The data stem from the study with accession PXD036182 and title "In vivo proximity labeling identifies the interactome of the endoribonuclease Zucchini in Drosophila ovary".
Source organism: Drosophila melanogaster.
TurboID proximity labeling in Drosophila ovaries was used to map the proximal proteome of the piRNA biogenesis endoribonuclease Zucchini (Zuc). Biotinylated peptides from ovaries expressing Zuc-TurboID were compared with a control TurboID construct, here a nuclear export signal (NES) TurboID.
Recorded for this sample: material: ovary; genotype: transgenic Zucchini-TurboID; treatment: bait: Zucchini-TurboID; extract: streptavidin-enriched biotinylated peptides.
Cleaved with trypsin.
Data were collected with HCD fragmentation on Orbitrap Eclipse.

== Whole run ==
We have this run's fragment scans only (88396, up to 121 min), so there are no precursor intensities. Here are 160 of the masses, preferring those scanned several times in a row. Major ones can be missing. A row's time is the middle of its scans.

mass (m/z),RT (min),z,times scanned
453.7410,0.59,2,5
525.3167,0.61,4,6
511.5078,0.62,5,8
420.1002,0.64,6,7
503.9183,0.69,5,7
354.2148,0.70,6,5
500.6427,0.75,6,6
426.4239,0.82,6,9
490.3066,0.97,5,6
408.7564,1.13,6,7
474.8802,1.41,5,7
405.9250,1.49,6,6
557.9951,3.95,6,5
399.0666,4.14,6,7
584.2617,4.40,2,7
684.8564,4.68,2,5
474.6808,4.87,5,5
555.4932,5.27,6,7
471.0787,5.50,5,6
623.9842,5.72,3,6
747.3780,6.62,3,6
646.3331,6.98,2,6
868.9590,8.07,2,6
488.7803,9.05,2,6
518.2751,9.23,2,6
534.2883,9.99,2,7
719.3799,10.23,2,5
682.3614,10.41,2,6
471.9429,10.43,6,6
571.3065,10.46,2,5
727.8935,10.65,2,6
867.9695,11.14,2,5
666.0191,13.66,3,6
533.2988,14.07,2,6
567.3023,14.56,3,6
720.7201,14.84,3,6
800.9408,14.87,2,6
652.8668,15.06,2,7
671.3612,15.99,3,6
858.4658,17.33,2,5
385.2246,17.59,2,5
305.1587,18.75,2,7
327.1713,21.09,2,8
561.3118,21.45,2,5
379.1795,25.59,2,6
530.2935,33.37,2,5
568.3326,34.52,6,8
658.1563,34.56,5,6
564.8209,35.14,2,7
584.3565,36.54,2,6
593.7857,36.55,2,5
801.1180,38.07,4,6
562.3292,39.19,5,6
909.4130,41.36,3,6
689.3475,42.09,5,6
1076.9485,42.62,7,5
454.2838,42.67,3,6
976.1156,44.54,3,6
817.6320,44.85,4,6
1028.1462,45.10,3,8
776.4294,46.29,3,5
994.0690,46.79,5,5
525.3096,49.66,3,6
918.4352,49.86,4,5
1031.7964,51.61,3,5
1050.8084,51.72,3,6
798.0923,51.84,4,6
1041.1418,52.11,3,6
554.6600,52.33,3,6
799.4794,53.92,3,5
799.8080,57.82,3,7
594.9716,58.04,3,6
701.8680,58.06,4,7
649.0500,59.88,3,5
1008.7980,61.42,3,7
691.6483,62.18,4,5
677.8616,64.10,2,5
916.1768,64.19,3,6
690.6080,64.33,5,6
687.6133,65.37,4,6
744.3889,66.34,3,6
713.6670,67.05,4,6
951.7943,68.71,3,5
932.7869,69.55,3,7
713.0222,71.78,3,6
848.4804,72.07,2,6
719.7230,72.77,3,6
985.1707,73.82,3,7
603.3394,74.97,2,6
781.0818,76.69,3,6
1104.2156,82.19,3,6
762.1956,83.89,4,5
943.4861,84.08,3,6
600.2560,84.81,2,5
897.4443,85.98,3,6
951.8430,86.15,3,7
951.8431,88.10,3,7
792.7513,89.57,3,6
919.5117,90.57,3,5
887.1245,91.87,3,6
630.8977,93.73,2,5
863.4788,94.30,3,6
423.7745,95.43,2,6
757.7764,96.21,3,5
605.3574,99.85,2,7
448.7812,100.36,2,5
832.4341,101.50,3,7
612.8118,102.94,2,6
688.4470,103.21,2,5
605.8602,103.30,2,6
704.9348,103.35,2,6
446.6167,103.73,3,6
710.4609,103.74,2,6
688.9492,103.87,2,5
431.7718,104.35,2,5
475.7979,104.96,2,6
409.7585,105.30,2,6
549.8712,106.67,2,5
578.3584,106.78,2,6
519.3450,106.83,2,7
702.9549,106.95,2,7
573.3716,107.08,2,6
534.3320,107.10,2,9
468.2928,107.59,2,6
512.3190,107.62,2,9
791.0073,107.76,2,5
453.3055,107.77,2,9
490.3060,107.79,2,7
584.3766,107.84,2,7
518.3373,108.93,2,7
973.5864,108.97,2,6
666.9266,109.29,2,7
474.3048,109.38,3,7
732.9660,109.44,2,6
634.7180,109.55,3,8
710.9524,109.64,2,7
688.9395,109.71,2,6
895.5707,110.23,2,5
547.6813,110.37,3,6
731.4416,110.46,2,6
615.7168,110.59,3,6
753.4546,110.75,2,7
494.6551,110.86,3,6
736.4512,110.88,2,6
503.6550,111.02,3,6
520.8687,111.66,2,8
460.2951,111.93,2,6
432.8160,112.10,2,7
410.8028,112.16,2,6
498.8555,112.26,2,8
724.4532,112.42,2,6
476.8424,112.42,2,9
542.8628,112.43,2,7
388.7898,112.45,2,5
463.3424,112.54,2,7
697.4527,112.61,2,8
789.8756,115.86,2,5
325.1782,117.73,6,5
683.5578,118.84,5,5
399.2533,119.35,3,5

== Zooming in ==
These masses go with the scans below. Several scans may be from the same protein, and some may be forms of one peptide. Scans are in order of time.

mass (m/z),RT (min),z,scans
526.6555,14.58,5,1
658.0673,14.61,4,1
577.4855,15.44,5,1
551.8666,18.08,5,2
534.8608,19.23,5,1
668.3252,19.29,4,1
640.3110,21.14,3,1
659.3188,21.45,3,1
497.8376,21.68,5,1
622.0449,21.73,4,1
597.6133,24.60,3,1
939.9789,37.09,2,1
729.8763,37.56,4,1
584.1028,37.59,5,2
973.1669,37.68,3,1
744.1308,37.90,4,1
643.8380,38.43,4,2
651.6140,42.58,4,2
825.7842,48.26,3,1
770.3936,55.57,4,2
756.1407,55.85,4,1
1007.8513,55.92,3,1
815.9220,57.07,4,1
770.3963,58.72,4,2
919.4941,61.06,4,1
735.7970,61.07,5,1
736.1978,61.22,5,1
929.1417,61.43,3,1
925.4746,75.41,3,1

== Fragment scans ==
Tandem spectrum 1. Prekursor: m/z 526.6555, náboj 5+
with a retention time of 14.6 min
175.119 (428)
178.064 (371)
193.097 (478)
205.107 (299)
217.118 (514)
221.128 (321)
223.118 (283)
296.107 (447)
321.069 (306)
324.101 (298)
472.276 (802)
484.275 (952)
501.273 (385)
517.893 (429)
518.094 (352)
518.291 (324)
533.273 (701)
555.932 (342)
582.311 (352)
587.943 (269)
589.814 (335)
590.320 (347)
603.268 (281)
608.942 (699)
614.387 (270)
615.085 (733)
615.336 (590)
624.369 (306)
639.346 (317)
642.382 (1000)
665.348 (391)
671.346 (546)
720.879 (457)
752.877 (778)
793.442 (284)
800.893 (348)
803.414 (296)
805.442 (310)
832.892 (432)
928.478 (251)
Matched peaks: 175.12 -> y1; 582.31 -> y5; 928.48 -> y8; 533.27 -> y9++; 589.81 -> y10++; 671.35 -> y11++; 752.88 -> y12++; 832.89 -> y13++; 608.94 -> y14+++; 472.28 -> b4; 642.38 -> b6; 805.44 -> b7; 665.35 -> y6-CH4SO; 793.44 -> y7-CH4SO; 501.27 -> y9-CH4SO++; 639.35 -> y11-CH4SO++; 720.88 -> y12-CH4SO++; 800.89 -> y13-CH4SO++; 624.37 -> b6-H2O; 614.39 -> a6; 590.32 -> y10++ M+1
Top candidate: KITELGYC[Carbamidomethyl]C[Carbamidomethyl]YYIHAKM[Oxidation]AQAHR (99%)

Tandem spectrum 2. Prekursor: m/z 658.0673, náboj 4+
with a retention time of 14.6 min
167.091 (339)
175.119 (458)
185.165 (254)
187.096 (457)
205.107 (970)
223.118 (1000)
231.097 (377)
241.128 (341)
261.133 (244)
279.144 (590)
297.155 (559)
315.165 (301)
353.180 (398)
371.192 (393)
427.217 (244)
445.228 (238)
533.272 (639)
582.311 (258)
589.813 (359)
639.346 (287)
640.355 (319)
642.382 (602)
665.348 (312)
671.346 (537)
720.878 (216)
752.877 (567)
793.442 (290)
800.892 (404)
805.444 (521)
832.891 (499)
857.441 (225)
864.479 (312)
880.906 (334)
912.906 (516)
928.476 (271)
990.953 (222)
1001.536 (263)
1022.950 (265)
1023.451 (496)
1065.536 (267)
The same neutral mass as scan 1, at another charge and at about the same time. Recurring here: that scan's y1, y5, y8, y9++, y10++, y11++, y12++ and y13++.
Matched peaks: 175.12 -> y1; 582.31 -> y5; 857.44 -> y7; 928.48 -> y8; 1065.54 -> y9; 533.27 -> y9++; 589.81 -> y10++; 671.35 -> y11++; 752.88 -> y12++; 832.89 -> y13++; 912.91 -> y14++; 1022.95 -> y16++; 642.38 -> b6; 805.44 -> b7; 665.35 -> y6-CH4SO; 793.44 -> y7-CH4SO; 864.48 -> y8-CH4SO; 1001.54 -> y9-CH4SO; 639.35 -> y11-CH4SO++; 720.88 -> y12-CH4SO++; 800.89 -> y13-CH4SO++; 880.91 -> y14-CH4SO++; 990.95 -> y16-CH4SO++; 1023.45 -> y16++ M+1
Top candidate: KITELGYC[Carbamidomethyl]C[Carbamidomethyl]YYIHAKM[Oxidation]AQAHR (99%)

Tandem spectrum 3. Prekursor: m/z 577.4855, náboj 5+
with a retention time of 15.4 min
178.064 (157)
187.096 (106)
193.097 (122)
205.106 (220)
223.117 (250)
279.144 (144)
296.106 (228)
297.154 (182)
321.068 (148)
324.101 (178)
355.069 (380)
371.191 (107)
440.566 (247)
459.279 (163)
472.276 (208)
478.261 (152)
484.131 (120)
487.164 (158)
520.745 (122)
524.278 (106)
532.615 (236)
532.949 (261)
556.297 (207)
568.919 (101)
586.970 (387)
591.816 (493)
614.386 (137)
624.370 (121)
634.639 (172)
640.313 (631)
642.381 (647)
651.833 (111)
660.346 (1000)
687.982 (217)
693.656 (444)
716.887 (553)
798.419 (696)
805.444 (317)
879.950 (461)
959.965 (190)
Compared with scan 1, the neutral mass is about 254.15 Da heavier. Recurring here: scan 1's b4, b6 and b7. Shifted by that mass, divided by the ion's charge: that scan's y9++ to 660.35 (y11++ here), y10++ to 716.89 (y12++ here), y11++ to 798.42 (y13++ here), y12++ to 879.95 (y14++ here), y13++ to 959.97 (y15++ here).
Matched peaks: 556.30 -> y9++; 591.82 -> y10++; 660.35 -> y11++; 440.57 -> y11+++; 716.89 -> y12++; 478.26 -> y12+++; 798.42 -> y13++; 532.62 -> y13+++; 879.95 -> y14++; 586.97 -> y14+++; 959.97 -> y15++; 640.31 -> y15+++; 693.66 -> y16+++; 472.28 -> b4; 642.38 -> b6; 805.44 -> b7; 651.83 -> y11-NH3++; 624.37 -> b6-H2O; 614.39 -> a6; 296.11 -> int(YC[Carbamidomethyl]-CO); 321.07 -> int(C[Carbamidomethyl]C[Carbamidomethyl]); 324.10 -> int(YC[Carbamidomethyl]); 484.13 -> int(YC[Carbamidomethyl]C[Carbamidomethyl]); 487.16 -> int(C[Carbamidomethyl]YY); 532.95 -> y13+++ M+1
Top candidate: KITELGYC[Carbamidomethyl]C[Carbamidomethyl]YYIHAKMAQAHRNR (90%)

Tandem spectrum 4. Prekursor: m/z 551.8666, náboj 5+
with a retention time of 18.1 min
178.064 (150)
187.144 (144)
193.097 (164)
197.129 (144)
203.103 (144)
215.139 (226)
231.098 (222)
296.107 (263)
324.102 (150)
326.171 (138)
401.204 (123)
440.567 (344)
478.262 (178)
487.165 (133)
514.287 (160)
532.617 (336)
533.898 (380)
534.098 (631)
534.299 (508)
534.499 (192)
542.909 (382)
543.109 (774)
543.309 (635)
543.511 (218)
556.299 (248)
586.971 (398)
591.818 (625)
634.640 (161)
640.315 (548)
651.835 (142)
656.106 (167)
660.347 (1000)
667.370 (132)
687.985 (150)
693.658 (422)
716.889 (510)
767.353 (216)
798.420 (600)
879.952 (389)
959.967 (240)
Against scan 3, the neutral mass is about 128.09 Da lighter. Shared peaks include scan 3's y12+++, y13++, y13+++, y14++, y14+++, y15++, y15+++ and y16+++. Shifted by that mass: that scan's b6 to 514.29 (b5 here).
Matched peaks: 556.30 -> y9++; 591.82 -> y10++; 660.35 -> y11++; 440.57 -> y11+++; 716.89 -> y12++; 478.26 -> y12+++; 798.42 -> y13++; 532.62 -> y13+++; 879.95 -> y14++; 586.97 -> y14+++; 959.97 -> y15++; 640.32 -> y15+++; 693.66 -> y16+++; 215.14 -> b2; 514.29 -> b5; 651.84 -> y11-NH3++; 197.13 -> b2-H2O; 326.17 -> b3-H2O; 187.14 -> a2; 203.10 -> int(TE-CO); 231.10 -> int(TE); 296.11 -> int(YC[Carbamidomethyl]-CO); 324.10 -> int(YC[Carbamidomethyl]); 401.20 -> int(TELG); 487.17 -> int(C[Carbamidomethyl]YY)
Top candidate: ITELGYC[Carbamidomethyl]C[Carbamidomethyl]YYIHAKMAQAHRNR (90%)

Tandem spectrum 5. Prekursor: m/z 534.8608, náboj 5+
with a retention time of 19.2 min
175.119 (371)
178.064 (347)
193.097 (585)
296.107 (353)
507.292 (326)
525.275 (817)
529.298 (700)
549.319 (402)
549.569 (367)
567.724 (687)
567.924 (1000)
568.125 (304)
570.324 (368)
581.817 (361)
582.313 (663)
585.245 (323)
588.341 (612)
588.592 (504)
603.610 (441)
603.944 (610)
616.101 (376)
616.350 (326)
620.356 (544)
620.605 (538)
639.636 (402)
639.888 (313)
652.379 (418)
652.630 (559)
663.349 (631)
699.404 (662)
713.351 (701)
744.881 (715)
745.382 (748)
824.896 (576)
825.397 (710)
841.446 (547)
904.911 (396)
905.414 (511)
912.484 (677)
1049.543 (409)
Matched peaks: 175.12 -> y1; 582.31 -> y5; 713.35 -> y6; 841.45 -> y7; 912.48 -> y8; 1049.54 -> y9; 525.28 -> y9++; 581.82 -> y10++; 663.35 -> y11++; 744.88 -> y12++; 824.90 -> y13++; 904.91 -> y14++; 603.61 -> y14+++; 529.30 -> b4; 699.40 -> b6; 603.94 -> y14+++ M+1; 745.38 -> y12++ M+1; 825.40 -> y13++ M+1; 905.41 -> y14++ M+1
Top candidate: K[Carbamidomethyl]ITELGYC[Carbamidomethyl]C[Carbamidomethyl]YYIHAKMAQAHR (35%) / [Carbamidomethyl]-KITELGYC[Carbamidomethyl]C[Carbamidomethyl]YYIHAKMAQAHR (25%) / anything else (40%)
Same sequence; the site is what is uncertain.

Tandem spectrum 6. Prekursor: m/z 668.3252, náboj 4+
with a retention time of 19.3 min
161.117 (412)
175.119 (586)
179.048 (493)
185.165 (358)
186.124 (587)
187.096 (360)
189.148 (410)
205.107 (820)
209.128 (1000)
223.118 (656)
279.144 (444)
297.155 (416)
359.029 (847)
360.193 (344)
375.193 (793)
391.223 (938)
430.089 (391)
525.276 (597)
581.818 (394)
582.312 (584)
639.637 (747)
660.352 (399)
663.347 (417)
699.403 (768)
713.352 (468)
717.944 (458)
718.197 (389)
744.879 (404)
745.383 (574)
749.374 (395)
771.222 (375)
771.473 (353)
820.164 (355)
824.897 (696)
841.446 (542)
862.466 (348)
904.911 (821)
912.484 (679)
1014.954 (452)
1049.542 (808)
Matched peaks: 175.12 -> y1; 582.31 -> y5; 713.35 -> y6; 841.45 -> y7; 912.48 -> y8; 1049.54 -> y9; 525.28 -> y9++; 581.82 -> y10++; 663.35 -> y11++; 744.88 -> y12++; 824.90 -> y13++; 904.91 -> y14++; 1014.95 -> y16++; 699.40 -> b6; 862.47 -> b7; 745.38 -> y12++ M+1
Top candidate: K[Carbamidomethyl]ITELGYC[Carbamidomethyl]C[Carbamidomethyl]YYIHAKMAQAHR (70%) / [Carbamidomethyl]-KITELGYC[Carbamidomethyl]C[Carbamidomethyl]YYIHAKMAQAHR (20%) / anything else (10%)
Same sequence; the site is what is uncertain.

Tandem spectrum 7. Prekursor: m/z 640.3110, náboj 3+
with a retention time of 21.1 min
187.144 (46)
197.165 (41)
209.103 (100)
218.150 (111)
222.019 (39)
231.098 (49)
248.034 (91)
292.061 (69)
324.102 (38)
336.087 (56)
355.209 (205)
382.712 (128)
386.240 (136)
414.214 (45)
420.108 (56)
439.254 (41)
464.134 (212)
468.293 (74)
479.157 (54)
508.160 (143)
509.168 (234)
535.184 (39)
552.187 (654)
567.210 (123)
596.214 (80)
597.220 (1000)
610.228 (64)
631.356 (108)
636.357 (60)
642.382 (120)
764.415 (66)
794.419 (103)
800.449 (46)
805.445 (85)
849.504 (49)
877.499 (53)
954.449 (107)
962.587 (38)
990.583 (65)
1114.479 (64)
Relative to scan 2, this peptide measures about 710.33 Da lighter. Shared peaks include that scan's b6 and b7. Shifted by that mass: scan 2's y8 to 218.15 (y2 here), y9 to 355.21 (y3 here).
Matched peaks: 218.15 -> y2; 355.21 -> y3; 468.29 -> y4; 631.36 -> y5; 794.42 -> y6; 954.45 -> y7; 1114.48 -> y8; 642.38 -> b6; 805.45 -> b7
Top candidate: KITELGYC[Carbamidomethyl]C[Carbamidomethyl]YYIHAK (99%)

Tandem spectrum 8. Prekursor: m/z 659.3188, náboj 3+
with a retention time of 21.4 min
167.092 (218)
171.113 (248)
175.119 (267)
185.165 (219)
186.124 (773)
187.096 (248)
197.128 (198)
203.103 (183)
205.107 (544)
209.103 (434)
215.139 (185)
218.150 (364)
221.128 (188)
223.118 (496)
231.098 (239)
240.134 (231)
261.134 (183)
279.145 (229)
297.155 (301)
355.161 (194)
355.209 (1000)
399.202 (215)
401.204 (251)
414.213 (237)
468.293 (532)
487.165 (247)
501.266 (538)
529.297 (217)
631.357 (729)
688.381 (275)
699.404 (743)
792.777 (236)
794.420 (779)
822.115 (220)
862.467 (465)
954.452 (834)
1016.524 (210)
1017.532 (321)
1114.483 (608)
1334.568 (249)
Relative to scan 7, the neutral mass is about 57.02 Da heavier. Shared peaks include that scan's y2, y3, y4, y5, y6, y7 and y8. Moved by the same mass: scan 7's b6 to 699.40, b7 to 862.47.
Matched peaks: 218.15 -> y2; 355.21 -> y3; 468.29 -> y4; 631.36 -> y5; 794.42 -> y6; 954.45 -> y7; 1114.48 -> y8; 1334.57 -> y10; 186.12 -> b1; 529.30 -> b4; 699.40 -> b6; 862.47 -> b7; 171.11 -> int(LG); 197.13 -> int(IT-H2O); 203.10 -> int(TE-CO); 209.10 -> int(HA); 215.14 -> int(IT); 231.10 -> int(TE); 401.20 -> int(TELG); 414.21 -> int(YIH); 487.17 -> int(C[Carbamidomethyl]YY)
Top candidate: [Carbamidomethyl]-KITELGYC[Carbamidomethyl]C[Carbamidomethyl]YYIHAK (65%) / K[Carbamidomethyl]ITELGYC[Carbamidomethyl]C[Carbamidomethyl]YYIHAK (25%)
Same sequence; the site is what is uncertain.

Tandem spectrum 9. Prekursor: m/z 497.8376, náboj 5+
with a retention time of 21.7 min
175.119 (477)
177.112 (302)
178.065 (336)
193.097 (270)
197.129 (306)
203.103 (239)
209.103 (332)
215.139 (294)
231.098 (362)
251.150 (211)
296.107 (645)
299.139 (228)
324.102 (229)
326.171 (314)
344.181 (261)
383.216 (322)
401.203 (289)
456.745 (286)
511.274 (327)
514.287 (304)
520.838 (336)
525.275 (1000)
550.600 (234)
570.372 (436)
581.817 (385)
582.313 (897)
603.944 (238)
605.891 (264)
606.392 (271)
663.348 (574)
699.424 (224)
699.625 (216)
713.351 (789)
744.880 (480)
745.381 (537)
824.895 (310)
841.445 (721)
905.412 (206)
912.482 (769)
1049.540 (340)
Compared with scan 4, the neutral mass is about 270.14 Da lighter. The peaks in common include that scan's b2 and b5. Shifted by that mass, divided by the ion's charge: scan 4's y10++ to 456.75 (y8++ here), y11++ to 525.28 (y9++ here), y12++ to 581.82 (y10++ here), y13++ to 663.35 (y11++ here), y14++ to 744.88 (y12++ here).
Matched peaks: 175.12 -> y1; 383.22 -> y3; 511.27 -> y4; 582.31 -> y5; 713.35 -> y6; 841.45 -> y7; 912.48 -> y8; 456.75 -> y8++; 1049.54 -> y9; 525.28 -> y9++; 581.82 -> y10++; 663.35 -> y11++; 744.88 -> y12++; 824.90 -> y13++; 215.14 -> b2; 344.18 -> b3; 514.29 -> b5; 197.13 -> b2-H2O; 326.17 -> b3-H2O; 203.10 -> int(TE-CO); 209.10 -> int(HA); 231.10 -> int(TE); 251.15 -> int(IH); 296.11 -> int(YC[Carbamidomethyl]-CO); 324.10 -> int(YC[Carbamidomethyl]); 401.20 -> int(TELG); 745.38 -> y12++ M+1
Top candidate: ITELGYC[Carbamidomethyl]C[Carbamidomethyl]YYIHAKMAQAHR (99%)

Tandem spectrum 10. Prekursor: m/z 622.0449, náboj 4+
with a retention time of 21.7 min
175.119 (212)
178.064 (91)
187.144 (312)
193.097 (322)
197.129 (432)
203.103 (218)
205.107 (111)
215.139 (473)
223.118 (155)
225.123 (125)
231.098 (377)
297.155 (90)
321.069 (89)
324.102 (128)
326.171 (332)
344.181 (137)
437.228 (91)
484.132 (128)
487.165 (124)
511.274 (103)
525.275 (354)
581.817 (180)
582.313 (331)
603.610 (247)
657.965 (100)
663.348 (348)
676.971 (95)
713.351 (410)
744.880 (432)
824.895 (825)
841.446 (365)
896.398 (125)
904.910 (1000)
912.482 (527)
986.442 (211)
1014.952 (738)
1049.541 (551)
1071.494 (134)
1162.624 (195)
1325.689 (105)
The same neutral mass as scan 9, at another charge and at about the same time. Recurring here: that scan's y7, y8, y9, y9++, y10++, y11++, y12++ and y13++.
Matched peaks: 175.12 -> y1; 511.27 -> y4; 582.31 -> y5; 713.35 -> y6; 841.45 -> y7; 912.48 -> y8; 1049.54 -> y9; 525.28 -> y9++; 1162.62 -> y10; 581.82 -> y10++; 1325.69 -> y11; 663.35 -> y11++; 744.88 -> y12++; 824.90 -> y13++; 904.91 -> y14++; 603.61 -> y14+++; 986.44 -> y15++; 657.97 -> y15+++; 1014.95 -> y16++; 676.97 -> y16+++; 1071.49 -> y17++; 215.14 -> b2; 344.18 -> b3; 896.40 -> y14-NH3++; 197.13 -> b2-H2O; 326.17 -> b3-H2O; 187.14 -> a2; 203.10 -> int(TE-CO); 231.10 -> int(TE); 321.07 -> int(C[Carbamidomethyl]C[Carbamidomethyl]); 324.10 -> int(YC[Carbamidomethyl]); 484.13 -> int(YC[Carbamidomethyl]C[Carbamidomethyl]); 487.17 -> int(C[Carbamidomethyl]YY)
Top candidate: ITELGYC[Carbamidomethyl]C[Carbamidomethyl]YYIHAKMAQAHR (99%)

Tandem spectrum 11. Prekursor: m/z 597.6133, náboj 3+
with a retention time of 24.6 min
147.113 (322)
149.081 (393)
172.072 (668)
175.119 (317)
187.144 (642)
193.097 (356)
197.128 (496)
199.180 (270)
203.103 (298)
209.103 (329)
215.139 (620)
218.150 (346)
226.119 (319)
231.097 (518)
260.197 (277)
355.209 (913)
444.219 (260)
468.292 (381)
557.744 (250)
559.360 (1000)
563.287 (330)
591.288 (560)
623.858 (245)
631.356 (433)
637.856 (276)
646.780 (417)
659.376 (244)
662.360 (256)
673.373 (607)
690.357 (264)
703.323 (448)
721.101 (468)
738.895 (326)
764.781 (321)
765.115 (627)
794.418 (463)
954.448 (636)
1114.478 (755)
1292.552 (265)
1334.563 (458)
Relative to scan 7, this peptide measures about 128.09 Da lighter. Recurring here: that scan's y2, y3, y4, y5, y6, y7 and y8.
Matched peaks: 147.11 -> y1; 218.15 -> y2; 355.21 -> y3; 468.29 -> y4; 631.36 -> y5; 794.42 -> y6; 954.45 -> y7; 1114.48 -> y8; 557.74 -> y8++; 1334.56 -> y10; 215.14 -> b2; 197.13 -> b2-H2O; 187.14 -> a2
Top candidate: ITELGYC[Carbamidomethyl]C[Carbamidomethyl]YYIHAK (99%)

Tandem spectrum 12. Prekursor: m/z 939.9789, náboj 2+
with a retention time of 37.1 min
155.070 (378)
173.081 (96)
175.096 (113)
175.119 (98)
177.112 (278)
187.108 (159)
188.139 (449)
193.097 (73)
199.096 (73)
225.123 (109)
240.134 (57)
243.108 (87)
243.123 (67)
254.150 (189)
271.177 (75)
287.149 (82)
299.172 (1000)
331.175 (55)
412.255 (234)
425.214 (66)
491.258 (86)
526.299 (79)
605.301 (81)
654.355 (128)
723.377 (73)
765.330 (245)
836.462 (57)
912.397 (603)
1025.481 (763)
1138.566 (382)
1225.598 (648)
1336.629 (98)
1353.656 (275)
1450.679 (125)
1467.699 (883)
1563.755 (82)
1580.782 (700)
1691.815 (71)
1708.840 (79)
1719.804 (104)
Matched peaks: 175.12 -> y1; 491.26 -> y4; 605.30 -> y5; 765.33 -> y6; 912.40 -> y7; 1025.48 -> y8; 1138.57 -> y9; 1225.60 -> y10; 1353.66 -> y11; 1467.70 -> y12; 1580.78 -> y13; 1708.84 -> y14; 299.17 -> b2; 412.26 -> b3; 526.30 -> b4; 654.36 -> b5; 1336.63 -> y11-NH3; 1450.68 -> y12-NH3; 1563.76 -> y13-NH3; 1691.82 -> y14-NH3; 723.38 -> b6-H2O; 836.46 -> b7-H2O; 271.18 -> a2; 243.11 -> int(NQ)
Top candidate: [Carbamidomethyl]-LQINQSIIFC[Carbamidomethyl]NSTQR (85%) / anything else (15%)

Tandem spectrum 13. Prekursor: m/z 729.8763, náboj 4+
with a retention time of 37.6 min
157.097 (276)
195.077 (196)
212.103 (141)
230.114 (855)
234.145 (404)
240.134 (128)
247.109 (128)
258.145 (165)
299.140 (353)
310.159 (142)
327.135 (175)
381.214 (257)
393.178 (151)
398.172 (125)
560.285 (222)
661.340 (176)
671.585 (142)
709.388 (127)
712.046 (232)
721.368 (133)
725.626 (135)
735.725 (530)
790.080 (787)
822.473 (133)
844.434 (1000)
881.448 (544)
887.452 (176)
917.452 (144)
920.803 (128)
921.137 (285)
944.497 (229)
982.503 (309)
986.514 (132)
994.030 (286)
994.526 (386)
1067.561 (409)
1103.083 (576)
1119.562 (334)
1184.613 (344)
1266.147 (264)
Matched peaks: 234.15 -> y2; 381.21 -> y3; 709.39 -> y6; 822.47 -> y7; 982.50 -> y8; 1119.56 -> y9; 560.29 -> y9++; 944.50 -> y15++; 994.03 -> y16++; 1067.56 -> y17++; 712.05 -> y17+++; 1103.08 -> y18++; 735.73 -> y18+++; 1184.61 -> y19++; 790.08 -> y19+++; 1266.15 -> y20++; 844.43 -> y20+++; 920.80 -> y22+++; 157.10 -> b2; 258.15 -> b3; 240.13 -> b3-H2O; 725.63 -> prec-NH3++++; 212.10 -> int(TQ-H2O); 230.11 -> int(TQ); 299.14 -> int(YY-CO); 327.14 -> int(YY); 393.18 -> int(TQY); 398.17 -> int(YYA); 921.14 -> y22+++ M+1; 994.53 -> y16++ M+1
Top candidate: GVTQYYAFVQERQKVHC[Carbamidomethyl]LNTLFSK (99%)

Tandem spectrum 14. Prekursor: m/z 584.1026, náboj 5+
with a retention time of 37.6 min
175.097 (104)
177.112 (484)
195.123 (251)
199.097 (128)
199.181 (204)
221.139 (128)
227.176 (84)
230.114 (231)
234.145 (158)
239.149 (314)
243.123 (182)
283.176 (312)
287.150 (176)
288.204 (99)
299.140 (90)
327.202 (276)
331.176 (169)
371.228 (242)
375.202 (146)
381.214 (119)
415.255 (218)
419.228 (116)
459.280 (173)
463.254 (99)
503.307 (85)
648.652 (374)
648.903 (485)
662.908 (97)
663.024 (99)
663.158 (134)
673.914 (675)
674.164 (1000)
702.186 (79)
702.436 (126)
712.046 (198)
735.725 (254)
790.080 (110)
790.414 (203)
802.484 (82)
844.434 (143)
Same neutral mass as scan 13, at another charge and at about the same time. The peaks in common include that scan's y2, y3, y17+++, y18+++, y19+++ and y20+++.
Matched peaks: 234.15 -> y2; 381.21 -> y3; 663.02 -> y16+++; 712.05 -> y17+++; 735.73 -> y18+++; 790.08 -> y19+++; 844.43 -> y20+++; 790.41 -> y19+++ M+1
Top candidate: GVTQYYAFVQERQKVHC[Carbamidomethyl]LNTLFSK (90%)

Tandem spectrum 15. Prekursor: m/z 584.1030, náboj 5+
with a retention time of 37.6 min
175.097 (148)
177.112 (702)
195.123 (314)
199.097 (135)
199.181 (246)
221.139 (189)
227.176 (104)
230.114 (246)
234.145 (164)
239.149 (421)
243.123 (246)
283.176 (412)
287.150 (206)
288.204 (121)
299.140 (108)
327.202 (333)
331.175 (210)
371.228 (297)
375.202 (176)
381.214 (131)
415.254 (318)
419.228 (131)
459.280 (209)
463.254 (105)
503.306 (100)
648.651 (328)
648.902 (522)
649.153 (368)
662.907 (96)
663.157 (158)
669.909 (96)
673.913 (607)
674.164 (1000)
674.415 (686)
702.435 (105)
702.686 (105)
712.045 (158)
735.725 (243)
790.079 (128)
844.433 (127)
The same precursor as scan 14 and at about the same time. Shared peaks include that scan's y2, y3, y17+++, y18+++, y19+++ and y20+++.
Matched peaks: 234.15 -> y2; 381.21 -> y3; 712.05 -> y17+++; 735.73 -> y18+++; 790.08 -> y19+++; 844.43 -> y20+++
Top candidate: GVTQYYAFVQERQKVHC[Carbamidomethyl]LNTLFSK (90%)

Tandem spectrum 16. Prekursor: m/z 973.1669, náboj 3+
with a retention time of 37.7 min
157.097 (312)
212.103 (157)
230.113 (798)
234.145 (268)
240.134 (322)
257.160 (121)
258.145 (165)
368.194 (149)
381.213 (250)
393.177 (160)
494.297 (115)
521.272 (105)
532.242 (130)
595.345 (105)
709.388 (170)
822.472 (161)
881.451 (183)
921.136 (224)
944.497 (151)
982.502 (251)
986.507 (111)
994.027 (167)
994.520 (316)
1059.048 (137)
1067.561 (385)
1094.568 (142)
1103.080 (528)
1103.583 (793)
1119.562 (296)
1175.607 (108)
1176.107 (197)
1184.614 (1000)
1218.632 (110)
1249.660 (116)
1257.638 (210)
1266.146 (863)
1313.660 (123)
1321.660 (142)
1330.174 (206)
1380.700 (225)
Matched peaks: 234.15 -> y2; 381.21 -> y3; 494.30 -> y4; 595.35 -> y5; 709.39 -> y6; 822.47 -> y7; 982.50 -> y8; 1119.56 -> y9; 1218.63 -> y10; 944.50 -> y15++; 994.03 -> y16++; 1067.56 -> y17++; 1103.08 -> y18++; 1184.61 -> y19++; 1266.15 -> y20++; 1330.17 -> y21++; 1380.70 -> y22++; 157.10 -> b2; 258.15 -> b3; 1059.05 -> y17-NH3++; 1094.57 -> y18-NH3++; 1175.61 -> y19-H2O++; 1176.11 -> y19-NH3++; 1257.64 -> y20-NH3++; 1321.66 -> y21-NH3++; 240.13 -> b3-H2O; 368.19 -> b4-H2O; 532.24 -> b5-NH3; 212.10 -> int(TQ-H2O); 230.11 -> int(TQ); 257.16 -> int(QK); 393.18 -> int(TQY); 994.52 -> y16++ M+1; 1103.58 -> y18++ M+1
Top candidate: GVTQYYAFVQERQKVHC[Carbamidomethyl]LNTLFSK selected as M+1 (99%)

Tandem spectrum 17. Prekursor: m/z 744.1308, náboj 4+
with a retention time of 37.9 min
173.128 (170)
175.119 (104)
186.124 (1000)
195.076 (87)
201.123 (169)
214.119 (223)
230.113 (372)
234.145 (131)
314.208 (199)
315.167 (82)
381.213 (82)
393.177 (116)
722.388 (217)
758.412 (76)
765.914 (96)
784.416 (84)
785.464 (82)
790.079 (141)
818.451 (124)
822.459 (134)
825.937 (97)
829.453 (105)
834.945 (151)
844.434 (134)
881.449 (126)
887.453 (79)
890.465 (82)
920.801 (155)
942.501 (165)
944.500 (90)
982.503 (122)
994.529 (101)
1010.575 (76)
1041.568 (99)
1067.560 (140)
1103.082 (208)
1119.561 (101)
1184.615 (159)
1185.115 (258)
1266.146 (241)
Relative to scan 15, this peptide measures about 57.02 Da heavier. Shared peaks include that scan's y2, y3, y19+++ and y20+++.
Matched peaks: 234.15 -> y2; 381.21 -> y3; 982.50 -> y8; 1119.56 -> y9; 944.50 -> y15++; 1067.56 -> y17++; 1103.08 -> y18++; 1184.62 -> y19++; 790.08 -> y19+++; 1266.15 -> y20++; 844.43 -> y20+++; 920.80 -> y22+++; 214.12 -> b2; 315.17 -> b3; 186.12 -> a2; 173.13 -> int(VT-CO); 201.12 -> int(VT); 230.11 -> int(TQ); 393.18 -> int(TQY); 1185.12 -> y19++ M+1
Top candidate: [Carbamidomethyl]-GVTQYYAFVQERQKVHC[Carbamidomethyl]LNTLFSK (65%) / anything else (35%)

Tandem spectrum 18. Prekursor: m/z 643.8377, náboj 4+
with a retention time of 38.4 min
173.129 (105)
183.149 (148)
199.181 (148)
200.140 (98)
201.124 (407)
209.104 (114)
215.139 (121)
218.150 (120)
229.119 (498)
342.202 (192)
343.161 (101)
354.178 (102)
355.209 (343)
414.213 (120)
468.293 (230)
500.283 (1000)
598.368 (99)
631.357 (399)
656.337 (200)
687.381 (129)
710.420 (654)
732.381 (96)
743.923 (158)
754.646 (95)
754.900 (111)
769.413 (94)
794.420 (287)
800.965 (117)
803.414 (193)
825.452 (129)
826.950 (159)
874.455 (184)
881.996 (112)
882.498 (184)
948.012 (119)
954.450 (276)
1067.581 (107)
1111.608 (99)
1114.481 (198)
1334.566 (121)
Relative to scan 7, this peptide measures about 653.41 Da heavier. Shared peaks include that scan's y2, y3, y4, y5, y6, y7 and y8.
Matched peaks: 218.15 -> y2; 355.21 -> y3; 468.29 -> y4; 631.36 -> y5; 794.42 -> y6; 954.45 -> y7; 1114.48 -> y8; 1334.57 -> y10; 229.12 -> b2; 342.20 -> b3; 200.14 -> y2-H2O; 201.12 -> a2; 414.21 -> int(YIH)
Top candidate: VELLAKKITELGYC[Carbamidomethyl]C[Carbamidomethyl]YYIHAK (99%)

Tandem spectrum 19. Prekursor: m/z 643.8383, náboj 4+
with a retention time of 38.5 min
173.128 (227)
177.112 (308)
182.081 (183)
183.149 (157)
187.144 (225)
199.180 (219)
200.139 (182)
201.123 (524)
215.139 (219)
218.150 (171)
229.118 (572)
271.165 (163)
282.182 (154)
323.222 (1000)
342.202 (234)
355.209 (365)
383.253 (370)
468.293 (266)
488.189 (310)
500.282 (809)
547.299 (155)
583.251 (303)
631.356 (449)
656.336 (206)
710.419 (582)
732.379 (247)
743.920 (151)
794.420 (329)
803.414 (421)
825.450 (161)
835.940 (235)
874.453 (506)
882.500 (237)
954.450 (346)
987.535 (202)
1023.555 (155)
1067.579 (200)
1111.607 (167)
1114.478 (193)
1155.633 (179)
The same precursor as scan 18 and at about the same time. Recurring here: scan 18's b3, y2, y3, y4, y5, y6, y7 and y8.
Matched peaks: 218.15 -> y2; 355.21 -> y3; 468.29 -> y4; 631.36 -> y5; 794.42 -> y6; 954.45 -> y7; 1114.48 -> y8; 229.12 -> b2; 342.20 -> b3; 200.14 -> y2-H2O; 201.12 -> a2
Top candidate: VELLAKKITELGYC[Carbamidomethyl]C[Carbamidomethyl]YYIHAK (90%)

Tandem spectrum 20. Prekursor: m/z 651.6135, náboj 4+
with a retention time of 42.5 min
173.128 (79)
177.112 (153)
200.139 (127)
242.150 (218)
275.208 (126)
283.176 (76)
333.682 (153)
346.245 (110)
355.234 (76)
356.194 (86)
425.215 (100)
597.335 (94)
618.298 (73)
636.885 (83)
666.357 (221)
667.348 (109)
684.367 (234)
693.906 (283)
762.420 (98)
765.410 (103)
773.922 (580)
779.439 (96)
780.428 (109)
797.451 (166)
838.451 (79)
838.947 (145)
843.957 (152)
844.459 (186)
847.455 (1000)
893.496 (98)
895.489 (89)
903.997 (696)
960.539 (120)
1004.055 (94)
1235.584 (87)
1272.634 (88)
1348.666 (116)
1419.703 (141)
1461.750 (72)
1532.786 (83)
Matched peaks: 275.21 -> y2; 346.25 -> y3; 636.89 -> y11++; 693.91 -> y12++; 773.92 -> y13++; 847.46 -> y14++; 904.00 -> y15++; 960.54 -> y16++; 1004.06 -> y17++; 242.15 -> b2; 355.23 -> b3; 597.34 -> b5; 684.37 -> b6; 797.45 -> b7; 765.41 -> y13-NH3++; 838.45 -> y14-H2O++; 838.95 -> y14-NH3++; 895.49 -> y15-NH3++; 666.36 -> b6-H2O; 779.44 -> b7-H2O; 780.43 -> b7-NH3; 200.14 -> int(AK); 356.19 -> int(QIN)
Top candidate: LQINQSIIFC[Carbamidomethyl]NSTQRVELLAKK (99%)

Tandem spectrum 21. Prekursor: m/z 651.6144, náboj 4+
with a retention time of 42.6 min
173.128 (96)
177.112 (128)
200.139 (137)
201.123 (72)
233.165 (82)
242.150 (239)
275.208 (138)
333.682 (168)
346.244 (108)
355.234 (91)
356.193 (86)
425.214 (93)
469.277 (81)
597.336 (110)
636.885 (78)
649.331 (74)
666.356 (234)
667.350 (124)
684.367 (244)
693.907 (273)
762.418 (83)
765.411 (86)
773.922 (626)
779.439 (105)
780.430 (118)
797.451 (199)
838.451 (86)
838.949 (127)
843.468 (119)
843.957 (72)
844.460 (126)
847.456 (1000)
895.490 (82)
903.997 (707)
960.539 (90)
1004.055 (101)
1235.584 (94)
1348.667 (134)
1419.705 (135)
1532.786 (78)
Same precursor as scan 20 and at about the same time. Recurring here: that scan's y3, y11++, y12++, y13++, y14++, y15++, y16++ and y17++.
Matched peaks: 275.21 -> y2; 346.24 -> y3; 636.89 -> y11++; 693.91 -> y12++; 773.92 -> y13++; 847.46 -> y14++; 904.00 -> y15++; 960.54 -> y16++; 1004.06 -> y17++; 242.15 -> b2; 355.23 -> b3; 469.28 -> b4; 597.34 -> b5; 684.37 -> b6; 797.45 -> b7; 765.41 -> y13-NH3++; 838.45 -> y14-H2O++; 838.95 -> y14-NH3++; 895.49 -> y15-NH3++; 666.36 -> b6-H2O; 779.44 -> b7-H2O; 780.43 -> b7-NH3; 173.13 -> int(SI-CO); 200.14 -> int(AK); 201.12 -> int(SI); 356.19 -> int(QIN)
Top candidate: LQINQSIIFC[Carbamidomethyl]NSTQRVELLAKK (99%)

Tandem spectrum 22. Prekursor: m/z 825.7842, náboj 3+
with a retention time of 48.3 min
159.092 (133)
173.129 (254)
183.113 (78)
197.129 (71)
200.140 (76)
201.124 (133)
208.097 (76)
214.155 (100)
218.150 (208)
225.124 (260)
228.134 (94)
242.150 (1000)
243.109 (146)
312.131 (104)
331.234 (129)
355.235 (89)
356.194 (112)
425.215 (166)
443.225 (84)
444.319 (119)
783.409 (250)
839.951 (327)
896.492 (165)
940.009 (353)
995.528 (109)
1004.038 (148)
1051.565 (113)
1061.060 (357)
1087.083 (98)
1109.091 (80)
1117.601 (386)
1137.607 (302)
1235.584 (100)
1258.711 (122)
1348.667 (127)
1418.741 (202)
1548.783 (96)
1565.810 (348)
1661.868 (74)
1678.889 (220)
Relative to scan 20, this peptide measures about 128.09 Da lighter. The peaks in common include that scan's b2 and b3. Shifted by that mass, divided by the ion's charge: scan 20's y3 to 218.15 (y2 here), y14++ to 783.41 (y13++ here), y15++ to 839.95 (y14++ here), y16++ to 896.49 (y15++ here), y17++ to 940.01 (y16++ here).
Matched peaks: 218.15 -> y2; 331.23 -> y3; 444.32 -> y4; 1258.71 -> y11; 1418.74 -> y12; 1565.81 -> y13; 783.41 -> y13++; 1678.89 -> y14; 839.95 -> y14++; 896.49 -> y15++; 940.01 -> y16++; 1004.04 -> y17++; 1061.06 -> y18++; 1117.60 -> y19++; 242.15 -> b2; 355.24 -> b3; 200.14 -> y2-H2O; 201.12 -> y2-NH3; 1548.78 -> y13-NH3; 1661.87 -> y14-NH3; 995.53 -> y17-NH3++; 1109.09 -> y19-NH3++; 225.12 -> b2-NH3; 214.16 -> a2; 228.13 -> int(IN); 243.11 -> int(NQ); 356.19 -> int(QIN); 443.23 -> int(INQS)
Top candidate: LQINQSIIFC[Carbamidomethyl]NSTQRVELLAK (99%)

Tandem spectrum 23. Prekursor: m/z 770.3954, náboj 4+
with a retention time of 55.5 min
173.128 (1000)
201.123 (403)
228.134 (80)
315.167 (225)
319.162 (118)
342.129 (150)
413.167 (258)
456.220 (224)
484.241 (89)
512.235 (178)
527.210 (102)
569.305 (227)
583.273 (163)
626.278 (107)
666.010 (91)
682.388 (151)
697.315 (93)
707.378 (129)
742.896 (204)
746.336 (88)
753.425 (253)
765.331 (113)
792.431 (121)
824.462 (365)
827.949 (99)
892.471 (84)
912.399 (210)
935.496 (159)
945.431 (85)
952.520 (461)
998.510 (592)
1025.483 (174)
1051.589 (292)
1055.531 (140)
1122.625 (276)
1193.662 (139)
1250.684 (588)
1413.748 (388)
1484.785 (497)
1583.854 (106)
Matched peaks: 765.33 -> y6; 912.40 -> y7; 1025.48 -> y8
Top candidate: [Carbamidomethyl]-VHC[Carbamidomethyl]LNTLFSKLQINQSIIFC[Carbamidomethyl]NSTQR (25%) / VH[Carbamidomethyl]C[Carbamidomethyl]LNTLFSKLQINQSIIFC[Carbamidomethyl]NSTQR (10%) / VHC[Carbamidomethyl]LNTLFSK[Carbamidomethyl]LQINQSIIFC[Carbamidomethyl]NSTQR (5%) / anything else (60%)
Same sequence; the site is what is uncertain.

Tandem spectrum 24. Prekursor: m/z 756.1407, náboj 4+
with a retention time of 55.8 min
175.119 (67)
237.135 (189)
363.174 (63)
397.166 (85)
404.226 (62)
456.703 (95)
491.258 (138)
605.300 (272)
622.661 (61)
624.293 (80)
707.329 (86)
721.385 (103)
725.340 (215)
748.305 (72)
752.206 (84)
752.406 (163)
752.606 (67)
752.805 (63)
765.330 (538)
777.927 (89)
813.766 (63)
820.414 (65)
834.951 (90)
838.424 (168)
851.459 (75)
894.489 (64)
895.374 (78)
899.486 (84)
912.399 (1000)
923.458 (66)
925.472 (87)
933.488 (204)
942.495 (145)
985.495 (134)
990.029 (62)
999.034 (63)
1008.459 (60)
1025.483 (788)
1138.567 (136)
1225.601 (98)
Relative to scan 12, this peptide measures about 1142.59 Da heavier. Recurring here: that scan's y1, y4, y5, y6, y7, y8, y9 and y10.
Matched peaks: 175.12 -> y1; 404.23 -> y3; 491.26 -> y4; 605.30 -> y5; 765.33 -> y6; 912.40 -> y7; 456.70 -> y7++; 1025.48 -> y8; 1138.57 -> y9; 1225.60 -> y10; 237.14 -> b2; 397.17 -> b3; 624.29 -> b5; 725.34 -> b6; 363.17 -> b6++; 838.42 -> b7; 985.50 -> b8; 721.39 -> b12++; 777.93 -> b13++; 834.95 -> b14++; 942.50 -> b16++; 999.03 -> b17++; 748.31 -> y6-NH3; 895.37 -> y7-NH3; 1008.46 -> y8-NH3; 707.33 -> b6-H2O; 820.41 -> b7-H2O; 933.49 -> b16-H2O++; 990.03 -> b17-H2O++
Top candidate: VHC[Carbamidomethyl]LNTLFSKLQINQSIIFC[Carbamidomethyl]NSTQR (99%)

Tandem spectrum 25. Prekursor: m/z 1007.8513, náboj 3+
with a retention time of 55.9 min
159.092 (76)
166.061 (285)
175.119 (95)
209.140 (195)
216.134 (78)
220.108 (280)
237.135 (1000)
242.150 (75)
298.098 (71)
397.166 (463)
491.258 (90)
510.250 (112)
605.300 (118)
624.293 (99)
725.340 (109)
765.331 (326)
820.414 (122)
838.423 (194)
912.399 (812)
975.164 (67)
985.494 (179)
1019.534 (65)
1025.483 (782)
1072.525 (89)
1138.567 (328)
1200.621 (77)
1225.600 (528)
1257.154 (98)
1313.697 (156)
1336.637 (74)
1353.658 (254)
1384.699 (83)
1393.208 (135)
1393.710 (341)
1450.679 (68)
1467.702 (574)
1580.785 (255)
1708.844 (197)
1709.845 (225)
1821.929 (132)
The same neutral mass as scan 24, in a different charge state and at about the same time. Recurring here: scan 24's y1, y4, y5, y6, y7, y8, y9 and y10.
Matched peaks: 175.12 -> y1; 491.26 -> y4; 605.30 -> y5; 765.33 -> y6; 912.40 -> y7; 1025.48 -> y8; 1138.57 -> y9; 1225.60 -> y10; 1353.66 -> y11; 1467.70 -> y12; 1580.79 -> y13; 1708.84 -> y14; 1821.93 -> y15; 1393.21 -> y23++; 237.14 -> b2; 397.17 -> b3; 510.25 -> b4; 624.29 -> b5; 725.34 -> b6; 838.42 -> b7; 985.49 -> b8; 1072.53 -> b9; 1200.62 -> b10; 1313.70 -> b11; 1336.64 -> y11-NH3; 1450.68 -> y12-NH3; 1384.70 -> y23-NH3++; 820.41 -> b7-H2O; 1257.15 -> b21-H2O++; 209.14 -> a2; 216.13 -> int(SK); 242.15 -> int(LQ); 298.10 -> int(HC[Carbamidomethyl]); 1393.71 -> y23++ M+1; 1709.85 -> y14 M+1
Top candidate: VHC[Carbamidomethyl]LNTLFSKLQINQSIIFC[Carbamidomethyl]NSTQR (99%)

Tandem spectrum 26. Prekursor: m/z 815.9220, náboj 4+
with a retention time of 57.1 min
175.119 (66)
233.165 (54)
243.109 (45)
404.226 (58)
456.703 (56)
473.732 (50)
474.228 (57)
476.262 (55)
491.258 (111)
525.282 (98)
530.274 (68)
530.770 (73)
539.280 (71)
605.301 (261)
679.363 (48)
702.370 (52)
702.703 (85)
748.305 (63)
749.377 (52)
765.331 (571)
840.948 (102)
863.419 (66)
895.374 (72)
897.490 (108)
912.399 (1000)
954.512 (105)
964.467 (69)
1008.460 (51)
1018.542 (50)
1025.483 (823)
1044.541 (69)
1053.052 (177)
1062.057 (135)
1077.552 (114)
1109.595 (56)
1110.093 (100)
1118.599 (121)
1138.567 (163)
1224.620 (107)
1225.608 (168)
Compared with scan 24, the neutral mass is about 239.13 Da heavier. Recurring here: that scan's y4, y5, y6, y7, y7++, y8, y9 and y10. Shifted by that mass: that scan's b2 to 476.26 (b4 here), b5 to 863.42 (b7 here), b6 to 964.47 (b8 here), b7 to 1077.55 (b9 here), b8 to 1224.62 (b10 here).
Matched peaks: 175.12 -> y1; 404.23 -> y3; 491.26 -> y4; 605.30 -> y5; 765.33 -> y6; 912.40 -> y7; 456.70 -> y7++; 1025.48 -> y8; 1138.57 -> y9; 1225.61 -> y10; 476.26 -> b4; 749.38 -> b6; 863.42 -> b7; 964.47 -> b8; 1077.55 -> b9; 539.28 -> b9++; 1224.62 -> b10; 840.95 -> b14++; 897.49 -> b15++; 954.51 -> b16++; 1018.54 -> b17++; 679.36 -> b17+++; 1062.06 -> b18++; 1118.60 -> b19++; 474.23 -> y4-NH3; 748.31 -> y6-NH3; 895.37 -> y7-NH3; 1008.46 -> y8-NH3; 473.73 -> b8-H2O++; 530.27 -> b9-H2O++; 530.77 -> b9-NH3++; 1053.05 -> b18-H2O++; 1109.60 -> b19-H2O++; 1110.09 -> b19-NH3++; 243.11 -> int(NQ)
Top candidate: [Gln->pyro-Glu]-QKVHC[Carbamidomethyl]LNTLFSKLQINQSIIFC[Carbamidomethyl]NSTQR (99%)

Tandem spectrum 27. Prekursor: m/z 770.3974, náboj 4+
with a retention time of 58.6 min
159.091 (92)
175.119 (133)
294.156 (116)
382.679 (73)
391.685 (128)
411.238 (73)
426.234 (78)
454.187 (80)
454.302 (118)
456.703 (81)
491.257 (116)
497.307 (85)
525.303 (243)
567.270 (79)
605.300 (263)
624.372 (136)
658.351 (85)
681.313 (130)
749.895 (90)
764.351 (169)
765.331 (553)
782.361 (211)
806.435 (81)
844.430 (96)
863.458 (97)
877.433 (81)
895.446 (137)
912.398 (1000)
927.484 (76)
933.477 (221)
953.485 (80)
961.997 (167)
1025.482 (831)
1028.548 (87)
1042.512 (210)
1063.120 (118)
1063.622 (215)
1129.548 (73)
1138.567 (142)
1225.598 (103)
Relative to scan 24, the neutral mass is about 57.03 Da heavier. The peaks in common include that scan's y4, y5, y6, y7, y7++, y8, y9 and y10. Moved by the same mass, divided by the ion's charge: that scan's b2 to 294.16, b3 to 454.19, b5 to 681.31, b6 to 782.36, b6++ to 391.69.
Matched peaks: 175.12 -> y1; 491.26 -> y4; 605.30 -> y5; 765.33 -> y6; 912.40 -> y7; 456.70 -> y7++; 1025.48 -> y8; 1138.57 -> y9; 1225.60 -> y10; 294.16 -> b2; 454.19 -> b3; 567.27 -> b4; 681.31 -> b5; 782.36 -> b6; 391.69 -> b6++; 895.45 -> b7; 1042.51 -> b8; 1129.55 -> b9; 749.90 -> b12++; 806.44 -> b13++; 863.46 -> b14++; 927.48 -> b15++; 764.35 -> b6-H2O; 382.68 -> b6-H2O++; 877.43 -> b7-H2O; 962.00 -> b16-H2O++
Top candidate: [Carbamidomethyl]-VHC[Carbamidomethyl]LNTLFSKLQINQSIIFC[Carbamidomethyl]NSTQR (65%) / VH[Carbamidomethyl]C[Carbamidomethyl]LNTLFSKLQINQSIIFC[Carbamidomethyl]NSTQR (5%) / anything else (30%)
Same sequence; the site is what is uncertain.

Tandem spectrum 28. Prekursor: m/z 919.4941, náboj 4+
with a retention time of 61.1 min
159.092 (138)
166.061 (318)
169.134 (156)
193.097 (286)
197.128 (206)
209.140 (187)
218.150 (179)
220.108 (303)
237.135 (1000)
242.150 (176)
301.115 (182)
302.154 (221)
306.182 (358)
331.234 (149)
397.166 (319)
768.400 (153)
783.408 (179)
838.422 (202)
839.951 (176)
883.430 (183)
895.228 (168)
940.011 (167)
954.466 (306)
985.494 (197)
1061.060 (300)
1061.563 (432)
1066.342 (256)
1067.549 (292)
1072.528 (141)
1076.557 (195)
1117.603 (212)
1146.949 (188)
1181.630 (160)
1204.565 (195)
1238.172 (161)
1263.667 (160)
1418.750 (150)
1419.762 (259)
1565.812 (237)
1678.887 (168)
Compared with scan 24, this peptide measures about 653.41 Da heavier. Recurring here: scan 24's b2, b3, b7 and b8. Moved by the same mass, divided by the ion's charge: that scan's y6 to 1418.75 (y12 here), y7 to 1565.81 (y13 here), y7++ to 783.41 (y13++ here), y8 to 1678.89 (y14 here).
Matched peaks: 218.15 -> y2; 331.23 -> y3; 1418.75 -> y12; 1565.81 -> y13; 783.41 -> y13++; 1678.89 -> y14; 839.95 -> y14++; 940.01 -> y16++; 1061.06 -> y18++; 1117.60 -> y19++; 1181.63 -> y20++; 1238.17 -> y21++; 1146.95 -> y29+++; 237.14 -> b2; 397.17 -> b3; 838.42 -> b7; 985.49 -> b8; 1072.53 -> b9; 209.14 -> a2; 242.15 -> int(LQ); 1061.56 -> y18++ M+1
Top candidate: VHC[Carbamidomethyl]LNTLFSKLQINQSIIFC[Carbamidomethyl]NSTQRVELLAK (99%)

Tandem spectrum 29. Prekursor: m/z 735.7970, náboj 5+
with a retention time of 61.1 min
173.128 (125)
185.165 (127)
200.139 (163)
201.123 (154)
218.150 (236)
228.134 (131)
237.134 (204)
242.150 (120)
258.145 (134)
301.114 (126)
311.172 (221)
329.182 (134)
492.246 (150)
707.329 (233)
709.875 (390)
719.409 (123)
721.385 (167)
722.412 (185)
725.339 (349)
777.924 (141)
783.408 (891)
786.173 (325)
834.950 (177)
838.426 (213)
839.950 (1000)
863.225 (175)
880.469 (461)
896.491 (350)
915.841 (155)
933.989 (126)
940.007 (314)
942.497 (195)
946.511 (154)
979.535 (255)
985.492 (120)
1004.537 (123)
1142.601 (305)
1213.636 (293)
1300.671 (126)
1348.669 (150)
The same neutral mass as scan 28, at another charge and at about the same time. Recurring here: that scan's b2, b7, b8, y2, y13++, y14++ and y16++.
Matched peaks: 218.15 -> y2; 709.88 -> y12++; 783.41 -> y13++; 839.95 -> y14++; 896.49 -> y15++; 940.01 -> y16++; 946.51 -> y24+++; 237.13 -> b2; 725.34 -> b6; 838.43 -> b7; 985.49 -> b8; 721.39 -> b12++; 777.92 -> b13++; 834.95 -> b14++; 942.50 -> b16++; 200.14 -> y2-H2O; 201.12 -> y2-NH3; 707.33 -> b6-H2O; 228.13 -> int(LN); 242.15 -> int(LQ); 311.17 -> int(LNT-H2O); 329.18 -> int(LNT)
Top candidate: VHC[Carbamidomethyl]LNTLFSKLQINQSIIFC[Carbamidomethyl]NSTQRVELLAK (90%)

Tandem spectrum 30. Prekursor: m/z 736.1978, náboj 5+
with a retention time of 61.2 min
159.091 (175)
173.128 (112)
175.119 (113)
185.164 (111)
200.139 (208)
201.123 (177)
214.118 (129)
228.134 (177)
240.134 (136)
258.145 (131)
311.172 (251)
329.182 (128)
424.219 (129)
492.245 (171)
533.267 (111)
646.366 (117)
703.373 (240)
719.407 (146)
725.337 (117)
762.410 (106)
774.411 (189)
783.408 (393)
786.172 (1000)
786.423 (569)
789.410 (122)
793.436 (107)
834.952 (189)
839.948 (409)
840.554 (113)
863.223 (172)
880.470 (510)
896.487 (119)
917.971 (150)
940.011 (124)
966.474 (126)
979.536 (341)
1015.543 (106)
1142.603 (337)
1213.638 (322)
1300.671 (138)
Matched peaks: 783.41 -> y13++; 839.95 -> y14++; 896.49 -> y15++; 940.01 -> y16++; 725.34 -> b6; 834.95 -> b14++; 200.14 -> y2-H2O; 201.12 -> y2-NH3; 774.41 -> y13-H2O++; 492.25 -> b4-H2O; 1300.67 -> b22-H2O++; 311.17 -> int(LNT-H2O); 329.18 -> int(LNT)
Top candidate: VHC[Carbamidomethyl]LNTLFSKLQINQSIIFC[Carbamidomethyl]NSTQRVELLAK selected as M+2 (60%) / anything else (40%)

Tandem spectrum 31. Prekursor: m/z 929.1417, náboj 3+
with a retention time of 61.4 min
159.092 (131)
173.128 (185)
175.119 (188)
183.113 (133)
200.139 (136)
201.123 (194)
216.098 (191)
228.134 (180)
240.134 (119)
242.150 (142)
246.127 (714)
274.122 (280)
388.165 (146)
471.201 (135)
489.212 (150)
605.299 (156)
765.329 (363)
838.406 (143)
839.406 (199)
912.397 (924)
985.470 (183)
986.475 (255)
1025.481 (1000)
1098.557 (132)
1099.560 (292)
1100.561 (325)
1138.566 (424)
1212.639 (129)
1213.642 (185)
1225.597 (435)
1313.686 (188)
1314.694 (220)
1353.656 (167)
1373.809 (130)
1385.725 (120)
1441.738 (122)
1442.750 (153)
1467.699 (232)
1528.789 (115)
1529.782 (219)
Relative to scan 25, the neutral mass is about 236.13 Da lighter. The peaks in common include scan 25's y5, y6, y7, y8, y9, y10, y11 and y12. Moved by the same mass: that scan's b4 to 274.12 (b2 here), b5 to 388.17 (b3 here), b6 to 489.21 (b4 here).
Matched peaks: 175.12 -> y1; 605.30 -> y5; 765.33 -> y6; 912.40 -> y7; 1025.48 -> y8; 1138.57 -> y9; 1225.60 -> y10; 1353.66 -> y11; 1467.70 -> y12; 274.12 -> b2; 388.17 -> b3; 489.21 -> b4; 471.20 -> b4-H2O; 246.13 -> a2; 173.13 -> int(SI-CO); 183.11 -> int(SI-H2O); 200.14 -> int(LN-CO); 201.12 -> int(SI); 216.10 -> int(NT); 228.13 -> int(LN); 242.15 -> int(LQ)
Top candidate: C[Carbamidomethyl]LNTLFSKLQINQSIIFC[Carbamidomethyl]NSTQR (99%)

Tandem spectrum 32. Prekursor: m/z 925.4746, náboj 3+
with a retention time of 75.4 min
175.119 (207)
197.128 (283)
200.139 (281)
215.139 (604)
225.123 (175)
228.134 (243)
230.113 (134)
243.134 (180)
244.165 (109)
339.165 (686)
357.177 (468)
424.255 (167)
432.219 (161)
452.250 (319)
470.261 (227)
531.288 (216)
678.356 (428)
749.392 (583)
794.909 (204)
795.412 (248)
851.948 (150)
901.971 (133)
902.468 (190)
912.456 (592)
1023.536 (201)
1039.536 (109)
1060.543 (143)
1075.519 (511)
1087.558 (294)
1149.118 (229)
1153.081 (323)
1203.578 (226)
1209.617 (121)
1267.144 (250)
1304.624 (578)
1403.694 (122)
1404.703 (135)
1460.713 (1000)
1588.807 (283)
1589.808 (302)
Matched peaks: 175.12 -> y1; 432.22 -> y3; 531.29 -> y4; 678.36 -> y5; 749.39 -> y6; 912.46 -> y7; 1075.52 -> y8; 1203.58 -> y9; 1304.62 -> y10; 1403.69 -> y11; 1460.71 -> y12; 1588.81 -> y13; 794.91 -> y13++; 901.97 -> y15++; 1087.56 -> y18++; 1153.08 -> y19++; 1209.62 -> y20++; 243.13 -> b2; 357.18 -> b3; 470.26 -> b4; 225.12 -> b2-H2O; 339.17 -> b3-H2O; 452.25 -> b4-H2O; 215.14 -> a2; 200.14 -> int(IN-CO); 228.13 -> int(IN); 230.11 -> int(TQ); 795.41 -> y13++ M+1; 902.47 -> y15++ M+1; 1404.70 -> y11 M+1; 1589.81 -> y13 M+1
Top candidate: EINLMEELTLKGVTQYYAFVQER (99%)

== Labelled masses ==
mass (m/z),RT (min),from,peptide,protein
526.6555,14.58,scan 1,KITELGYC[Carbamidomethyl]C[Carbamidomethyl]YYIHAKM[Oxidation]AQAHR,me31B
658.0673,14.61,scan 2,KITELGYC[Carbamidomethyl]C[Carbamidomethyl]YYIHAKM[Oxidation]AQAHR,me31B
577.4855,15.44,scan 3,KITELGYC[Carbamidomethyl]C[Carbamidomethyl]YYIHAKMAQAHRNR,me31B
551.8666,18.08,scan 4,ITELGYC[Carbamidomethyl]C[Carbamidomethyl]YYIHAKMAQAHRNR,me31B
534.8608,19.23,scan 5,K[Carbamidomethyl]ITELGYC[Carbamidomethyl]C[Carbamidomethyl]YYIHAKMAQAHR (only a guess),"me31B, if the peptide is right"
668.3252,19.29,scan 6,K[Carbamidomethyl]ITELGYC[Carbamidomethyl]C[Carbamidomethyl]YYIHAKMAQAHR (site uncertain),me31B
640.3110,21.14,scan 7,KITELGYC[Carbamidomethyl]C[Carbamidomethyl]YYIHAK,me31B
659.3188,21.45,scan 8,[Carbamidomethyl]-KITELGYC[Carbamidomethyl]C[Carbamidomethyl]YYIHAK (site uncertain),me31B
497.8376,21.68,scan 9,ITELGYC[Carbamidomethyl]C[Carbamidomethyl]YYIHAKMAQAHR,me31B
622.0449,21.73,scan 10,ITELGYC[Carbamidomethyl]C[Carbamidomethyl]YYIHAKMAQAHR,me31B
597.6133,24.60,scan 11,ITELGYC[Carbamidomethyl]C[Carbamidomethyl]YYIHAK,me31B
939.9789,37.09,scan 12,[Carbamidomethyl]-LQINQSIIFC[Carbamidomethyl]NSTQR,me31B
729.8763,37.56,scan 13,GVTQYYAFVQERQKVHC[Carbamidomethyl]LNTLFSK,me31B
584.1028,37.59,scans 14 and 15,GVTQYYAFVQERQKVHC[Carbamidomethyl]LNTLFSK,me31B
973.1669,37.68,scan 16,GVTQYYAFVQERQKVHC[Carbamidomethyl]LNTLFSK selected as M+1,me31B
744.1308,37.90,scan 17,[Carbamidomethyl]-GVTQYYAFVQERQKVHC[Carbamidomethyl]LNTLFSK (uncertain),"me31B, if the peptide is right"
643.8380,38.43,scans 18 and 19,VELLAKKITELGYC[Carbamidomethyl]C[Carbamidomethyl]YYIHAK,me31B
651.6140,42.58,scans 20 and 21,LQINQSIIFC[Carbamidomethyl]NSTQRVELLAKK,me31B
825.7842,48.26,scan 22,LQINQSIIFC[Carbamidomethyl]NSTQRVELLAK,me31B
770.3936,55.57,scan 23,[Carbamidomethyl]-VHC[Carbamidomethyl]LNTLFSKLQINQSIIFC[Carbamidomethyl]NSTQR (only a guess),"me31B, if the peptide is right"
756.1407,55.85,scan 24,VHC[Carbamidomethyl]LNTLFSKLQINQSIIFC[Carbamidomethyl]NSTQR,me31B
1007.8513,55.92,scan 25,VHC[Carbamidomethyl]LNTLFSKLQINQSIIFC[Carbamidomethyl]NSTQR,me31B
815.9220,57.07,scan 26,[Gln->pyro-Glu]-QKVHC[Carbamidomethyl]LNTLFSKLQINQSIIFC[Carbamidomethyl]NSTQR,me31B
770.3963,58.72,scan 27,[Carbamidomethyl]-VHC[Carbamidomethyl]LNTLFSKLQINQSIIFC[Carbamidomethyl]NSTQR (uncertain),"me31B, if the peptide is right"
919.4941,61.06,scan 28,VHC[Carbamidomethyl]LNTLFSKLQINQSIIFC[Carbamidomethyl]NSTQRVELLAK,me31B
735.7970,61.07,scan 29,VHC[Carbamidomethyl]LNTLFSKLQINQSIIFC[Carbamidomethyl]NSTQRVELLAK,me31B
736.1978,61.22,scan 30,VHC[Carbamidomethyl]LNTLFSKLQINQSIIFC[Carbamidomethyl]NSTQRVELLAK selected as M+2 (uncertain),"me31B, if the peptide is right"
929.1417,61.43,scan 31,C[Carbamidomethyl]LNTLFSKLQINQSIIFC[Carbamidomethyl]NSTQR,me31B
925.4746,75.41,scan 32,EINLMEELTLKGVTQYYAFVQER,me31B

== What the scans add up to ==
- Scans 1, 2, 3, 4, 6, 7, 8, 9, 10, 11, 12, 13, 14, 15, 16, 18, 19, 20, 21, 22, 24, 25, 26, 28, 29, 31 and 32: 16 peptides of ATP-dependent RNA helicase me31b (me31B, P23128). These scans cover residues 258-336 of its 459 residues. Scans 5, 17, 23, 27 and 30 may belong here too.